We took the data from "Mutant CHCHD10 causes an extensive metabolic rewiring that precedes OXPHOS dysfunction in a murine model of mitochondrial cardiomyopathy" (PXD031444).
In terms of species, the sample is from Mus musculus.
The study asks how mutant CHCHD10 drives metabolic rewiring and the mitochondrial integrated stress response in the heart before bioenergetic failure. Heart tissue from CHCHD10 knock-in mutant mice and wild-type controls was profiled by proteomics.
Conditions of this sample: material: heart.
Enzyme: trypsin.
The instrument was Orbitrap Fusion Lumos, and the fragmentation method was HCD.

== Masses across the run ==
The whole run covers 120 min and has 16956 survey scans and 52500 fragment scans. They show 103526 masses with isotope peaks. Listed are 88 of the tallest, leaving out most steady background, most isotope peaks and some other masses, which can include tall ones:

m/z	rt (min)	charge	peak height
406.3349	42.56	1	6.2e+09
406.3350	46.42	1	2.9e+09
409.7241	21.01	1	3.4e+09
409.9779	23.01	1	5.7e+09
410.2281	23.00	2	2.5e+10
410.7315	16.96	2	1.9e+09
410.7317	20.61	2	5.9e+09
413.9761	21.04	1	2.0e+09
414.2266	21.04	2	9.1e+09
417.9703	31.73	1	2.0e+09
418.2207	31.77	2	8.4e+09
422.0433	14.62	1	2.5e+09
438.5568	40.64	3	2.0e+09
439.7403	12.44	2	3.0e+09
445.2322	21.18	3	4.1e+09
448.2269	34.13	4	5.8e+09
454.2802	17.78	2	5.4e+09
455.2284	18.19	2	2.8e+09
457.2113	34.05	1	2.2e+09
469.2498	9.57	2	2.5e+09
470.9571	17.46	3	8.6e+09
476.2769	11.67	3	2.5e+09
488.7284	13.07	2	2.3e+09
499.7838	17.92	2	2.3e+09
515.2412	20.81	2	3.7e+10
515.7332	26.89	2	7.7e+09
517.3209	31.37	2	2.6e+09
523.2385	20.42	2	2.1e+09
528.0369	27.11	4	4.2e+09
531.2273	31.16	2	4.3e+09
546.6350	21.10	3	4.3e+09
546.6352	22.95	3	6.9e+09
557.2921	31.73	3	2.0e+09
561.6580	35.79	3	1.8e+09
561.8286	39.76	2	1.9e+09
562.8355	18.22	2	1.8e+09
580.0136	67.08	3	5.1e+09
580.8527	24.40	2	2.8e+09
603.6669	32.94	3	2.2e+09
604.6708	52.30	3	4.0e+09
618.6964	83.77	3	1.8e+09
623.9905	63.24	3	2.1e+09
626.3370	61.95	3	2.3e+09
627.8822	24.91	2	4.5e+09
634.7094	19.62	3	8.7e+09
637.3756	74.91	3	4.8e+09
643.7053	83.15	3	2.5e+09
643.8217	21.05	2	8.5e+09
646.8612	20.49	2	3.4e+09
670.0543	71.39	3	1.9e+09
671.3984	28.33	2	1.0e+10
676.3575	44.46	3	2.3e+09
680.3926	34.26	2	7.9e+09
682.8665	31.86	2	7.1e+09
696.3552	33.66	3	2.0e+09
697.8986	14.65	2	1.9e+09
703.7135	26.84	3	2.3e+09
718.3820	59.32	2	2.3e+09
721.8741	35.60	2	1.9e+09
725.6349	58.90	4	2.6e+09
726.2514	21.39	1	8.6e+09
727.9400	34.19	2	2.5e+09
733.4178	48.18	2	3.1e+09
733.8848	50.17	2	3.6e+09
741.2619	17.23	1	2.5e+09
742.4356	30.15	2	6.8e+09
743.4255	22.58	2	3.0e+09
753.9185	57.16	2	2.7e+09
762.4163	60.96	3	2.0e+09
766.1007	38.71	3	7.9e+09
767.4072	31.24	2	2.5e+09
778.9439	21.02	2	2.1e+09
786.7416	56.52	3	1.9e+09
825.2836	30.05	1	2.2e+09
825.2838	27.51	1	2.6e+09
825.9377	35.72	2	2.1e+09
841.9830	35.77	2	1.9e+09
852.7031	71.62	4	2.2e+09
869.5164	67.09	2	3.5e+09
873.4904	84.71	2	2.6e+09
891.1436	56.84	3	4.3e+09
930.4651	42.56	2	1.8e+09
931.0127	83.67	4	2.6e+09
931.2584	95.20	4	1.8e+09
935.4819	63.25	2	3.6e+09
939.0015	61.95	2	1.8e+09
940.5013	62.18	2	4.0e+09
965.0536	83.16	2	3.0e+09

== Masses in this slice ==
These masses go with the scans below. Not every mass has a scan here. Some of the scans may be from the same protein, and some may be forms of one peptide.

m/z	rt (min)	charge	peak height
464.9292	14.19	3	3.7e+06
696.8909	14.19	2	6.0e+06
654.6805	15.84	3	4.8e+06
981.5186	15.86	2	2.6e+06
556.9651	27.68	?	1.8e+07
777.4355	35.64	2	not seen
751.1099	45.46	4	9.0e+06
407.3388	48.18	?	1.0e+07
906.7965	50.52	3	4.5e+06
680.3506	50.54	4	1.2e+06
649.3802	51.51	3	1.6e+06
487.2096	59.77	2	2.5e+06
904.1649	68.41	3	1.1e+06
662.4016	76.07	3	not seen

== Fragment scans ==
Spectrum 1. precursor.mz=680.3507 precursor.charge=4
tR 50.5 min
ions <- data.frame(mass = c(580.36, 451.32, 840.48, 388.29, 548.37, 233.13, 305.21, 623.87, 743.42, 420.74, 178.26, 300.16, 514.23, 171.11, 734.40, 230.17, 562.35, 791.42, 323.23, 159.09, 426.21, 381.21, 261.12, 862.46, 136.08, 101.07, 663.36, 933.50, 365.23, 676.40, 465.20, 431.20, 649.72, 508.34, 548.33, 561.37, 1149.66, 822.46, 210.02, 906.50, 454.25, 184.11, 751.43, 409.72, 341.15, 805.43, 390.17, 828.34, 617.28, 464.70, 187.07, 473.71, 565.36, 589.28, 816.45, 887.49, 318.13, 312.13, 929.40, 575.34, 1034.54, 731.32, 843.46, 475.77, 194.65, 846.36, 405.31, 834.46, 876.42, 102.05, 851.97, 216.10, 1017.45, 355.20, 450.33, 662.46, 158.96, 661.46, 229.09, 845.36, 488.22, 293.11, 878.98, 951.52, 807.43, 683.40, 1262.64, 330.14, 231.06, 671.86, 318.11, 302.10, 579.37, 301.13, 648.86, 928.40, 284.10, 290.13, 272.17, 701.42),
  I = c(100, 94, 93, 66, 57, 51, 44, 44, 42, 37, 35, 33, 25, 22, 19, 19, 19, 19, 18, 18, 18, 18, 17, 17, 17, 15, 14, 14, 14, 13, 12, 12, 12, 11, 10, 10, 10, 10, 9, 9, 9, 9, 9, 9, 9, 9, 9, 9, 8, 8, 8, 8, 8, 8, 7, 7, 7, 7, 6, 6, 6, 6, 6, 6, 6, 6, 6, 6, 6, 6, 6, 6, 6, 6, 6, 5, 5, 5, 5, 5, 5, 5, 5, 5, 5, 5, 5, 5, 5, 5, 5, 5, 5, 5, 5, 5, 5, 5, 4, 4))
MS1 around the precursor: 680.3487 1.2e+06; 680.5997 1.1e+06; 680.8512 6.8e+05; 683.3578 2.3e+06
Possible identities:
1) LGEMWNNTAADDK(tmtpro)QPYEK(tmtpro)	confident
Peak assignments: 451.32 [y1 +K(tmtpro)], 580.36 [y2 +E], 743.42 [y3 +Y], 840.48 [y4 +P], 420.74 [y4²⁺], 663.36 [y12³⁺], 171.11 [b2 +LG], 300.16 [b3 +E], 431.20 [b4 +M], 617.28 [b5 +W], 731.32 [b6 +N], 845.36 [b7 +N], 1017.45 [b9 +TA], 562.35 [y2-H2O], 822.46 [y4-H2O], 951.52 [y5-NH3], 475.77 [y5-H2O²⁺], 807.43 [y8-NH3²⁺], 828.34 [b7-NH3], 928.40 [b8-H2O], 589.28 [a5], 302.10 [int(ADD)], 312.13 [int(NNT-H2O)], 318.11 [int(GEM)], 330.14 [int(NNT)], 390.17 [int(PYE)], 676.40 [int(DK(tmtpro)Q)], 734.40 [int(ADDK(tmtpro))], 791.42 [int(DDK(tmtpro)Q)], 101.07 [immonium Q], 102.05 [immonium E], 136.08 [immonium Y], 159.09 [immonium W], 305.21 [intact tag]

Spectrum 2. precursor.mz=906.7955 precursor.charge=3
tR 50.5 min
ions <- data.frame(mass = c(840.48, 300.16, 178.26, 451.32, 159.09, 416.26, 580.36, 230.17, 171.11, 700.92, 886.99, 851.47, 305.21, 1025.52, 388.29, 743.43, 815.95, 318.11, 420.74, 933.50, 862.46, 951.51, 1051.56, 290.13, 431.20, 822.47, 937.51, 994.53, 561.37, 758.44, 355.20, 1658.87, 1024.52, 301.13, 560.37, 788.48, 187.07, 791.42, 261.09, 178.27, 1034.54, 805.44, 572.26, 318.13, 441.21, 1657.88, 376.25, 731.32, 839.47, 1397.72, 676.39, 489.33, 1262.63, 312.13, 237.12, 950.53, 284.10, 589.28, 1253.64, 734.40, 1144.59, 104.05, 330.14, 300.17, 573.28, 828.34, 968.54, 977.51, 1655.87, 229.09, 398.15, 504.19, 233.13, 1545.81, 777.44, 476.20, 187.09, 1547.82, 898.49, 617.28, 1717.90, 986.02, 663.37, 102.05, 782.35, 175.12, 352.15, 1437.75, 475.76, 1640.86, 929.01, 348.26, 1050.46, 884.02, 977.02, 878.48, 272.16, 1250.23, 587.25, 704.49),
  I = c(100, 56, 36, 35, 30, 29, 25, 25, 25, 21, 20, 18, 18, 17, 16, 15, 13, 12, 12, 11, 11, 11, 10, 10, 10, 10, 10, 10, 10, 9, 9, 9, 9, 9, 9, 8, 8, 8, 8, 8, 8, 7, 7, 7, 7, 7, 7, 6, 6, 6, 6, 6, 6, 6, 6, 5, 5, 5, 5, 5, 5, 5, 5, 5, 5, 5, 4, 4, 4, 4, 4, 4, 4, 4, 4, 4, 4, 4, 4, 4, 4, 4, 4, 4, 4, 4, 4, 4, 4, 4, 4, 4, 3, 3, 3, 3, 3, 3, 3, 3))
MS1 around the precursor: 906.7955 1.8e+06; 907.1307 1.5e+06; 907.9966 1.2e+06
Same neutral mass as scan 1, at another charge and at about the same time. The peaks in common include that scan's b4, b5, b6, y1, y2, y3, y4 and y4²⁺.
Possible identities:
1) LGEMWNNTAADDK(tmtpro)QPYEK(tmtpro)	confident
Peak assignments: 451.32 [y1 +K(tmtpro)], 580.36 [y2 +E], 743.43 [y3 +Y], 840.48 [y4 +P], 420.74 [y4²⁺], 968.54 [y5 +Q], 700.92 [y6²⁺ +K(tmtpro)], 758.44 [y7²⁺ +D], 815.95 [y8²⁺ +D], 851.47 [y9²⁺ +A], 886.99 [y10²⁺ +A], 937.51 [y11²⁺ +T], 994.53 [y12²⁺ +N], 1051.56 [y13²⁺ +N], 1144.59 [y14²⁺ +W], 171.11 [b2 +LG], 300.16 [b3 +E], 431.20 [b4 +M], 617.28 [b5 +W], 731.32 [b6 +N], 822.47 [y4-H2O], 950.53 [y5-H2O], 951.51 [y5-NH3], 475.76 [y5-H2O²⁺], 878.48 [y10-NH3²⁺], 929.01 [y11-NH3²⁺], 986.02 [y12-NH3²⁺], 828.34 [b7-NH3], 272.16 [a3], 589.28 [a5], 187.07 [int(GE)], 229.09 [int(NN)], 261.09 [int(EM)], 290.13 [int(MW-CO)], 301.13 [int(WN)], 312.13 [int(NNT-H2O)], 318.11 [int(GEM)], 318.13 [int(MW)], 330.14 [int(NNT)], 504.19 [int(GEMW)], 561.37 [int(K(tmtpro)Q)], 663.37 [int(DDK(tmtpro))], 676.39 [int(DK(tmtpro)Q)], 734.40 [int(ADDK(tmtpro))], 791.42 [int(DDK(tmtpro)Q)], 102.05 [immonium E], 104.05 [immonium M], 159.09 [immonium W], 305.21 [intact tag]

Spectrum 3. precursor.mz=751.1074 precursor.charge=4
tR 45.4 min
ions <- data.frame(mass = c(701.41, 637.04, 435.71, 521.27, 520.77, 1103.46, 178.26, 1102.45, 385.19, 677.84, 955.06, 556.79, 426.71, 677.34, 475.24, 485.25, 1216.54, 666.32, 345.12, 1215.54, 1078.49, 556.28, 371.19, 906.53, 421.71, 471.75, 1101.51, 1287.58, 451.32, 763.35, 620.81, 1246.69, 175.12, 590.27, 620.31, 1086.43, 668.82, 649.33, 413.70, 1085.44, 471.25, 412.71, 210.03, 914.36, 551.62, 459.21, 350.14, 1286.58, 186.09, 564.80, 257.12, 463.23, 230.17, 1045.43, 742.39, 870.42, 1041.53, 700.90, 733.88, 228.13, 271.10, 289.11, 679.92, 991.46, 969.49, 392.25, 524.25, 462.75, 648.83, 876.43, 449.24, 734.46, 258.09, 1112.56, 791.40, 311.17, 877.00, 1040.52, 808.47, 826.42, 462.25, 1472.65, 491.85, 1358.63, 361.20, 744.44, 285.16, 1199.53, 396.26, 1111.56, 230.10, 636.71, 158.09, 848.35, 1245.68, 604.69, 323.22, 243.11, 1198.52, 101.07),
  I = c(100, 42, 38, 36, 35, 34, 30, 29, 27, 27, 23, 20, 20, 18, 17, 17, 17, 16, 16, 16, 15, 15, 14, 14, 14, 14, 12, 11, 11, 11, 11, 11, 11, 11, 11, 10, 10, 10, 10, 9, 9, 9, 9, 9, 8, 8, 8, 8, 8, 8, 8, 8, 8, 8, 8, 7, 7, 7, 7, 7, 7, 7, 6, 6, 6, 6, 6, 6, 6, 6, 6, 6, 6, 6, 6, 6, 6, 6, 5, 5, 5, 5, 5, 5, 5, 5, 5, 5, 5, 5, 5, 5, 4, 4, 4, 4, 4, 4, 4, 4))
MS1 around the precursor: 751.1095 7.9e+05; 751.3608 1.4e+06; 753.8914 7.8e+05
Possible identities: not identified

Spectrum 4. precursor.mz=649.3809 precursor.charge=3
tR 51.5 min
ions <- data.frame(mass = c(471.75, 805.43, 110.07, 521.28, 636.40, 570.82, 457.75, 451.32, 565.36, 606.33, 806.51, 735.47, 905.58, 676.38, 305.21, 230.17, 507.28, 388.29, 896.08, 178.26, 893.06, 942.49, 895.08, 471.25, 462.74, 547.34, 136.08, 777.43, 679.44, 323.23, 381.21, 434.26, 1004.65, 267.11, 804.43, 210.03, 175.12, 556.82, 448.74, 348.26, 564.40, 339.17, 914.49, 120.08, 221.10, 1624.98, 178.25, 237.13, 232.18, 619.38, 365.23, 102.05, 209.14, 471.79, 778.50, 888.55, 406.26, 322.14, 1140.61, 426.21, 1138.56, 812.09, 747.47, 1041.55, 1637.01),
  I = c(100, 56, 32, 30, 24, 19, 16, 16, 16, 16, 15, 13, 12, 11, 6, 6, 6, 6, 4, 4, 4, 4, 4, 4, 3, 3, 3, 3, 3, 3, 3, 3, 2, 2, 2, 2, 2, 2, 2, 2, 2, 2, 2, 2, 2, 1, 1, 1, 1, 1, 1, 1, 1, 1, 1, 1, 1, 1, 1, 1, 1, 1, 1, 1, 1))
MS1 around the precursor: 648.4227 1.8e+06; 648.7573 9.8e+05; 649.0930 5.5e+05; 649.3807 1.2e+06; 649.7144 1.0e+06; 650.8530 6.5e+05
Possible identities:
1) (tmtpro)-ELEEHVVAVANK(tmtpro)	confident
Peak assignments: 451.32 [y1 +K(tmtpro)], 565.36 [y2 +N], 636.40 [y3 +A], 735.47 [y4 +V], 806.51 [y5 +A], 905.58 [y6 +V], 1004.65 [y7 +V], 434.26 [b1 +(tmtpro)-E], 547.34 [b2 +L], 676.38 [b3 +E], 805.43 [b4 +E], 942.49 [b5 +H], 471.75 [b5²⁺], 1041.55 [b6 +V], 521.28 [b6²⁺], 1140.61 [b7 +V], 570.82 [b7²⁺], 606.33 [b8²⁺ +A], 619.38 [y3-NH3], 888.55 [y6-NH3], 462.74 [b5-H2O²⁺], 406.26 [a1], 777.43 [a4], 914.49 [a5], 209.14 [int(HV-CO)], 237.13 [int(HV)], 267.11 [int(EH)], 102.05 [immonium E], 110.07 [immonium H], 305.21 [intact tag]

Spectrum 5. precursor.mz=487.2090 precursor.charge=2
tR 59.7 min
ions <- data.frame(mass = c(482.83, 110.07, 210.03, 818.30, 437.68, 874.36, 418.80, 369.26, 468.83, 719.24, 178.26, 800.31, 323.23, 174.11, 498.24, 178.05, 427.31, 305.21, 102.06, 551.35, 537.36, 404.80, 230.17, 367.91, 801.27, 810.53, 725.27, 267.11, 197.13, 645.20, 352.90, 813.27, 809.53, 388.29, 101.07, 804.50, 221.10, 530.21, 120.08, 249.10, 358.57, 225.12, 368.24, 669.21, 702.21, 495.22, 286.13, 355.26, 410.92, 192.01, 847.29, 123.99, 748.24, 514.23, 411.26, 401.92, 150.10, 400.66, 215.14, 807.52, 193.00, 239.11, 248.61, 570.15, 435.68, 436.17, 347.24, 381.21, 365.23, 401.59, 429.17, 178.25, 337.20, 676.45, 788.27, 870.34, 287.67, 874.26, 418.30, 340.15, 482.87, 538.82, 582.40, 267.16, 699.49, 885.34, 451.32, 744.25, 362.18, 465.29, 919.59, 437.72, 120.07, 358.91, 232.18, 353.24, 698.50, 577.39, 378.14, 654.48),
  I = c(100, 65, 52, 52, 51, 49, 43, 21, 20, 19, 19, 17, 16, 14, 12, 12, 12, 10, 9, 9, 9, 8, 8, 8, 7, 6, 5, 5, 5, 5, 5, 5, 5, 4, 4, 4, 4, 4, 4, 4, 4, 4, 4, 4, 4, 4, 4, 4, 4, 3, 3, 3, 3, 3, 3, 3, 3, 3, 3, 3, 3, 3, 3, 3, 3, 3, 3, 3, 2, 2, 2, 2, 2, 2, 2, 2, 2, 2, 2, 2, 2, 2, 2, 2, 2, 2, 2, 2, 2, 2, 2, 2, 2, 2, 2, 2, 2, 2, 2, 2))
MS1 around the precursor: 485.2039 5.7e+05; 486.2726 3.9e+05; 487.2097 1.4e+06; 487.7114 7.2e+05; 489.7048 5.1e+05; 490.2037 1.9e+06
Possible identities: no reliable match

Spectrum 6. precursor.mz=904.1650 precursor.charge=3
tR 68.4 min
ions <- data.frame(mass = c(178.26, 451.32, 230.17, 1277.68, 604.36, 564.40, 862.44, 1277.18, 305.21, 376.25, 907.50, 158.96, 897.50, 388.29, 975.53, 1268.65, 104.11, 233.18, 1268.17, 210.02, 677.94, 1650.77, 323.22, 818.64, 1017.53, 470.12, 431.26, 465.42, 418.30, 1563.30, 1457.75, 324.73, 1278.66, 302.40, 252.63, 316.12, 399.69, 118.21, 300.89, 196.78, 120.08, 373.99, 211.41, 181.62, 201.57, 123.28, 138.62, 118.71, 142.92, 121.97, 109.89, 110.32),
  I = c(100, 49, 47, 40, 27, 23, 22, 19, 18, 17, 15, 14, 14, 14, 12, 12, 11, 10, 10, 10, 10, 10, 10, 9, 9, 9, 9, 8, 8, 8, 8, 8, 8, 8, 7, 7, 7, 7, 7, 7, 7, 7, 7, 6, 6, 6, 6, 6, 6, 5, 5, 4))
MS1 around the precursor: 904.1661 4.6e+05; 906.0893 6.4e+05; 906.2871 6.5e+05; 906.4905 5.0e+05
Possible identities:
1) (tmtpro)-ALDEELYK(tmtpro)QDSMDLK(tmtpro)	confident
Peak assignments: 451.32 [y1 +K(tmtpro)], 564.40 [y2 +L], 897.50 [y5 +SMD], 376.25 [b1 +(tmtpro)-A], 604.36 [b3 +LD], 862.44 [b5 +EE], 975.53 [b6 +L], 907.50 [b10²⁺], 305.21 [intact tag]

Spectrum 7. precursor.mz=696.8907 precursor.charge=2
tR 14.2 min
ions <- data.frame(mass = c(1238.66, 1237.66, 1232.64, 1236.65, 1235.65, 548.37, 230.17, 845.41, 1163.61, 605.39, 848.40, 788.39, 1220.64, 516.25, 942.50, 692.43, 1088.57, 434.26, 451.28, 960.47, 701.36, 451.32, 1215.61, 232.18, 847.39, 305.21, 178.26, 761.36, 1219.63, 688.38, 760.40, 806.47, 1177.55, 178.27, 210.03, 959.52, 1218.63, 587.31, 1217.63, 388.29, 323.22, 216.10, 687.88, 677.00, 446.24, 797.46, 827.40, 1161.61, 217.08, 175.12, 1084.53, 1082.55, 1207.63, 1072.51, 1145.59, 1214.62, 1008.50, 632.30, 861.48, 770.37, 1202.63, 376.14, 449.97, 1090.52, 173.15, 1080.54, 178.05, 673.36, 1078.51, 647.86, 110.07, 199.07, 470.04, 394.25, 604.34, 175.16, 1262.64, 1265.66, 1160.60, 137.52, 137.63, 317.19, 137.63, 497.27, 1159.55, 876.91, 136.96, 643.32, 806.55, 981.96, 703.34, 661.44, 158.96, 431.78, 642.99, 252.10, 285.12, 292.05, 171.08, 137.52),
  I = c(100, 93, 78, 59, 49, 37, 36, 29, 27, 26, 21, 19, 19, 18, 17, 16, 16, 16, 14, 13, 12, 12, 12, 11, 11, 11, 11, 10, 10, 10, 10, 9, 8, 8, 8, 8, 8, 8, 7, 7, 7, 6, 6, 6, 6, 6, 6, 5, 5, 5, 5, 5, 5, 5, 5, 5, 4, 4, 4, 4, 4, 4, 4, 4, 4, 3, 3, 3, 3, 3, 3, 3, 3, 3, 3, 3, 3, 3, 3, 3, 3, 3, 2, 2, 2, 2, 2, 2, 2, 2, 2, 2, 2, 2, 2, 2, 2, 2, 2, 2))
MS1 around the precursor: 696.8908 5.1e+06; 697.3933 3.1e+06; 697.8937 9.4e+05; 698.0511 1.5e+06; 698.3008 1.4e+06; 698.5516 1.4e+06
Possible identities:
1) (tmtpro)-EH(ox)NSGPK(tmtpro)	probable
Peak assignments: 451.32 [y1 +K(tmtpro)], 548.37 [y2 +P], 605.39 [y3 +G], 692.43 [y4 +S], 806.47 [y5 +N], 959.52 [y6 +H(ox)], 434.26 [b1 +(tmtpro)-E], 587.31 [b2 +H(ox)], 701.36 [b3 +N], 788.39 [b4 +S], 845.41 [b5 +G], 942.50 [y6-NH3], 770.37 [b4-H2O], 827.40 [b5-H2O], 673.36 [a3], 687.88 [p-H2O²⁺], 688.38 [p-NH3²⁺], 110.07 [immonium H], 305.21 [intact tag]

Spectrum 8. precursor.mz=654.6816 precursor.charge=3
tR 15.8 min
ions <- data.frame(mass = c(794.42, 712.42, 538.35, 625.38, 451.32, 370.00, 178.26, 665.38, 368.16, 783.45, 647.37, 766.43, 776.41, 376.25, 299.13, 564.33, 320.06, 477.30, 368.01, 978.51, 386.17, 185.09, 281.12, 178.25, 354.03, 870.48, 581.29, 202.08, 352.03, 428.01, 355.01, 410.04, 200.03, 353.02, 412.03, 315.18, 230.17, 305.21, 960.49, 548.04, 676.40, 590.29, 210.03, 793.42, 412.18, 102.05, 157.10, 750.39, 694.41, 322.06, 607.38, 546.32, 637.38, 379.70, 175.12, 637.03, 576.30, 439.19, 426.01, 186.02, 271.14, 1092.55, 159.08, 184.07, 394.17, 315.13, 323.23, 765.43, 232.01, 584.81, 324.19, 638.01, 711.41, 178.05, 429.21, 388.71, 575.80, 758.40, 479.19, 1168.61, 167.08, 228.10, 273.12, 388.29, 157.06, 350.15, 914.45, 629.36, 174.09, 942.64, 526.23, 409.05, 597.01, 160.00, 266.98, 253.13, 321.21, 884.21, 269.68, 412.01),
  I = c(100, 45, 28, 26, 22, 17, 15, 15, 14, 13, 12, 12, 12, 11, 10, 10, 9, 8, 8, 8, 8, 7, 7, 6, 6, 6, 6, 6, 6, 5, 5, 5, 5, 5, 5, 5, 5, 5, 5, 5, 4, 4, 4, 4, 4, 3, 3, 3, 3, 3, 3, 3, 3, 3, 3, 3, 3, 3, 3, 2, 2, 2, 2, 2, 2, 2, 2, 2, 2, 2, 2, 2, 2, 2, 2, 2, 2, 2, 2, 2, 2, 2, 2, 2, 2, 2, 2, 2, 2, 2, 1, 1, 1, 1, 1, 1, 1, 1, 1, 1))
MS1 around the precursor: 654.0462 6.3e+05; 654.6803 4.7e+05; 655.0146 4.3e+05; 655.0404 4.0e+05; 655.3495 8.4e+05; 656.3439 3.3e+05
Possible identities:
1) (tmtpro)-ATSTEPSNSASSSK(tmtpro)	confident
Peak assignments: 451.32 [y1 +K(tmtpro)], 538.35 [y2 +S], 269.68 [y2²⁺], 625.38 [y3 +S], 712.42 [y4 +S], 783.45 [y5 +A], 870.48 [y6 +S], 1168.61 [y9 +PSN], 584.81 [y9²⁺], 376.25 [b1 +(tmtpro)-A], 477.30 [b2 +T], 564.33 [b3 +S], 665.38 [b4 +T], 794.42 [b5 +E], 978.51 [b7 +PS], 1092.55 [b8 +N], 607.38 [y3-H2O], 694.41 [y4-H2O], 765.43 [y5-H2O], 766.43 [y5-NH3], 575.80 [y9-H2O²⁺], 576.30 [y9-NH3²⁺], 546.32 [b3-H2O], 647.37 [b4-H2O], 776.41 [b5-H2O], 960.49 [b7-H2O], 637.38 [a4], 157.10 [int(PS-CO)], 159.08 [int(SA)], 167.08 [int(PS-H2O)], 174.09 [int(SN-CO)], 184.07 [int(SN-H2O)], 185.09 [int(PS)], 202.08 [int(SN)], 273.12 [int(NSA)], 281.12 [int(PSN-H2O)], 299.13 [int(PSN)], 386.17 [int(PSNS)], 102.05 [immonium E], 305.21 [intact tag]

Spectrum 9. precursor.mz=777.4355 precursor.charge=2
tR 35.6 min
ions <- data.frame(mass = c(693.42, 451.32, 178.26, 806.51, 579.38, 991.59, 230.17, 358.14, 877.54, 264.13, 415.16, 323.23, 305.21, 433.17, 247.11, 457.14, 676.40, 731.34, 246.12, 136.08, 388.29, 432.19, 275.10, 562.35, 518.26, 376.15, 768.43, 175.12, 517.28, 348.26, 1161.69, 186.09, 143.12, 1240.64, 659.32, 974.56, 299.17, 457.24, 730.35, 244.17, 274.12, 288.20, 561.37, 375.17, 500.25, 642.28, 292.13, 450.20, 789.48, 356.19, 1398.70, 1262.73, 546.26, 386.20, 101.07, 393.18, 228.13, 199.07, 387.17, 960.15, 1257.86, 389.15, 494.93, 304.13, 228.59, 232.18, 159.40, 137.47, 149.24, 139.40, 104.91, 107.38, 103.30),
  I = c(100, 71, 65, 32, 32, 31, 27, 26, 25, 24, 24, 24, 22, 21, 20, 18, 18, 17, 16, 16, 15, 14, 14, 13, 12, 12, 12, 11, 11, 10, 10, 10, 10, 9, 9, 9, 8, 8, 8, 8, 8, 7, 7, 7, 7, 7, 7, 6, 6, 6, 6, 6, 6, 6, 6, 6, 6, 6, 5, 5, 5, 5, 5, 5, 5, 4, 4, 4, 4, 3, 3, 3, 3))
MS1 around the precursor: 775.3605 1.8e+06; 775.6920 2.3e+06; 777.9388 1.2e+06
Possible identities:
1) QYTGINAINQK(tmtpro)	confident
Peak assignments: 451.32 [y1 +K(tmtpro)], 579.38 [y2 +Q], 693.42 [y3 +N], 806.51 [y4 +I], 877.54 [y5 +A], 991.59 [y6 +N], 1161.69 [y8 +GI], 292.13 [b2 +QY], 393.18 [b3 +T], 450.20 [b4 +G], 561.37 [y2-H2O], 562.35 [y2-NH3], 676.40 [y3-NH3], 789.48 [y4-NH3], 974.56 [y6-NH3], 274.12 [b2-H2O], 275.10 [b2-NH3], 375.17 [b3-H2O], 376.15 [b3-NH3], 432.19 [b4-H2O], 433.17 [b4-NH3], 546.26 [b5-NH3], 659.32 [b6-H2O], 730.35 [b7-H2O], 731.34 [b7-NH3], 101.07 [a1], 264.13 [a2], 768.43 [p-H2O²⁺], 186.09 [int(NA)], 228.13 [int(IN)], 299.17 [int(INA)], 356.19 [int(INQ)], 386.20 [int(TGIN)], 136.08 [immonium Y], 305.21 [intact tag]

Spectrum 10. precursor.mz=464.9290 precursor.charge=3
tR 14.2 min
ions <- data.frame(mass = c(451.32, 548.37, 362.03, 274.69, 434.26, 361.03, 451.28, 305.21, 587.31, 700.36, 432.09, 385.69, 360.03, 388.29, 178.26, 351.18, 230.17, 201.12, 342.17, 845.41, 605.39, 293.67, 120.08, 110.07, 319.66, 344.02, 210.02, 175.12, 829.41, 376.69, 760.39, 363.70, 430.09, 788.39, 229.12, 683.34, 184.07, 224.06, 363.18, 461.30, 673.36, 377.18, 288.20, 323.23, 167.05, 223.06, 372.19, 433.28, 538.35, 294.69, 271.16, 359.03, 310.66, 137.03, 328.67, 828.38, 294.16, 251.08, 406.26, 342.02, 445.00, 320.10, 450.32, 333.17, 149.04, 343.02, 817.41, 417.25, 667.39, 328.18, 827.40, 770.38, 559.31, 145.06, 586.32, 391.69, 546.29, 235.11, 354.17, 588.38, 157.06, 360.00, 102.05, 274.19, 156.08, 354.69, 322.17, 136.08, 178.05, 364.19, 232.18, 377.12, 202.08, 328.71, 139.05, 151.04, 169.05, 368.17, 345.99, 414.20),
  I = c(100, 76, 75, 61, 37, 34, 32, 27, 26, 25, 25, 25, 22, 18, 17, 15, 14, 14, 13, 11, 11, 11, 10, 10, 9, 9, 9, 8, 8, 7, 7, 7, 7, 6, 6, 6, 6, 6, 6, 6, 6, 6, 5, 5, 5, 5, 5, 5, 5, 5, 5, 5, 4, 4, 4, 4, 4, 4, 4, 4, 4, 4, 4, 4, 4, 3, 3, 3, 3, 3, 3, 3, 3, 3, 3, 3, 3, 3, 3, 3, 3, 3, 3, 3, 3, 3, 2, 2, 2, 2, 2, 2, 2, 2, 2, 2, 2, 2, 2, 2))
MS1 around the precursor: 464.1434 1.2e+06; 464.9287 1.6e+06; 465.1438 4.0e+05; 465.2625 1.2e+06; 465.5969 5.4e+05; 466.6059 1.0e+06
The same neutral mass as scan 7, at another charge and at about the same time. Shared peaks include that scan's b1, b2, b4, b5, y1, y2 and y3.
Possible identities:
1) (tmtpro)-EH(ox)NSGPK(tmtpro)	probable
Peak assignments: 451.32 [y1 +K(tmtpro)], 548.37 [y2 +P], 274.69 [y2²⁺], 605.39 [y3 +G], 434.26 [b1 +(tmtpro)-E], 587.31 [b2 +H(ox)], 294.16 [b2²⁺], 351.18 [b3²⁺ +N], 788.39 [b4 +S], 845.41 [b5 +G], 683.34 [b3-H2O], 342.17 [b3-H2O²⁺], 770.38 [b4-H2O], 385.69 [b4-H2O²⁺], 827.40 [b5-H2O], 828.38 [b5-NH3], 414.20 [b5-H2O²⁺], 406.26 [a1], 559.31 [a2], 673.36 [a3], 760.39 [a4], 817.41 [a5], 145.06 [int(SG)], 184.07 [int(NS-H2O)], 202.08 [int(NS)], 102.05 [immonium E], 110.07 [immonium H], 305.21 [intact tag]

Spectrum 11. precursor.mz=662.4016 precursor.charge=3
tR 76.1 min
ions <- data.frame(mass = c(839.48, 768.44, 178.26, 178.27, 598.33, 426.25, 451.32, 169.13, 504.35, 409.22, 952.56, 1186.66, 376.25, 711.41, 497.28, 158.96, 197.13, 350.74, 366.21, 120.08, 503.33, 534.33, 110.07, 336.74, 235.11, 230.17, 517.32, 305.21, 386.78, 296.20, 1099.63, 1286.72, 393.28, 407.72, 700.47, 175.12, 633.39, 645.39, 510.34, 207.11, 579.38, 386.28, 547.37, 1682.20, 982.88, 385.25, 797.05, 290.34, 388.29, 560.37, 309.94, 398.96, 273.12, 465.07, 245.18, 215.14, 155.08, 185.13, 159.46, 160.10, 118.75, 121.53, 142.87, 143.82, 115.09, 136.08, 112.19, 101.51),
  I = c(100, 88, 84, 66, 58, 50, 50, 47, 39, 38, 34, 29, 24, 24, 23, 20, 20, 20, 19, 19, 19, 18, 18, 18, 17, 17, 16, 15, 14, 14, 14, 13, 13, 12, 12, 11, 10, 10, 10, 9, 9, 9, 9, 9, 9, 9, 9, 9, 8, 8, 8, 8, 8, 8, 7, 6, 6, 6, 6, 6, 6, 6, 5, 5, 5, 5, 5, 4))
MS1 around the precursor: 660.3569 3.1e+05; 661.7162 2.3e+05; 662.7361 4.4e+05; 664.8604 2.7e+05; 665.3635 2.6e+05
Possible identities:
1) AK(tmtpro)PVVSFIAGITAPPGR	confident
Peak assignments: 175.12 [y1 +R], 426.25 [y4 +PPG], 497.28 [y5 +A], 598.33 [y6 +T], 711.41 [y7 +I], 768.44 [y8 +G], 839.48 [y9 +A], 952.56 [y10 +I], 1099.63 [y11 +F], 1186.66 [y12 +S], 504.35 [b2 +AK(tmtpro)], 700.47 [b4 +PV], 350.74 [b4²⁺], 517.32 [b7²⁺ +VSF], 409.22 [y4-NH3], 155.08 [int(PG)], 169.13 [int(PV-CO)], 185.13 [int(IA)], 197.13 [int(PV)], 207.11 [int(SF-CO)], 215.14 [int(IT)], 235.11 [int(SF)], 296.20 [int(PVV)], 120.08 [immonium F], 305.21 [intact tag]

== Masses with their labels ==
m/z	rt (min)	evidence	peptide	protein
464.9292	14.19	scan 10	(tmtpro)-EH(ox)NSGPK(tmtpro)	Suclg1
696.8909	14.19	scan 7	(tmtpro)-EH(ox)NSGPK(tmtpro)	Suclg1
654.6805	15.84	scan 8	(tmtpro)-ATSTEPSNSASSSK(tmtpro)	Ubxn4
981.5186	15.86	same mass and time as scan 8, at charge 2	(tmtpro)-ATSTEPSNSASSSK(tmtpro)	Ubxn4
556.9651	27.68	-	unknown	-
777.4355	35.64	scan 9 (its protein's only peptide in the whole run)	QYTGINAINQK(tmtpro)	Actr3b (rests on one peptide)
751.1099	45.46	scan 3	unknown	-
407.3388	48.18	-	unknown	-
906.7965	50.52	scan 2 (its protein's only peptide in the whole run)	LGEMWNNTAADDK(tmtpro)QPYEK(tmtpro)	Hmgb1 (rests on one peptide)
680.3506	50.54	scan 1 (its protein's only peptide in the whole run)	LGEMWNNTAADDK(tmtpro)QPYEK(tmtpro)	Hmgb1 (rests on one peptide)
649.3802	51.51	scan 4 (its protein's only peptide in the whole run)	(tmtpro)-ELEEHVVAVANK(tmtpro)	Trappc8 (rests on one peptide)
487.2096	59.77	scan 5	unknown	-
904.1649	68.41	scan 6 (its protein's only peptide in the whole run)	(tmtpro)-ALDEELYK(tmtpro)QDSMDLK(tmtpro)	Gfpt2 (rests on one peptide)
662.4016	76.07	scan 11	AK(tmtpro)PVVSFIAGITAPPGR	Suclg1

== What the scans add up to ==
- Scans 7, 10 and 11: 2 peptides of Succinate--CoA ligase [ADP/GDP-forming] subunit alpha, mitochondrial (Suclg1, Q9WUM5). These scans cover residues 272-295 of its 346 residues.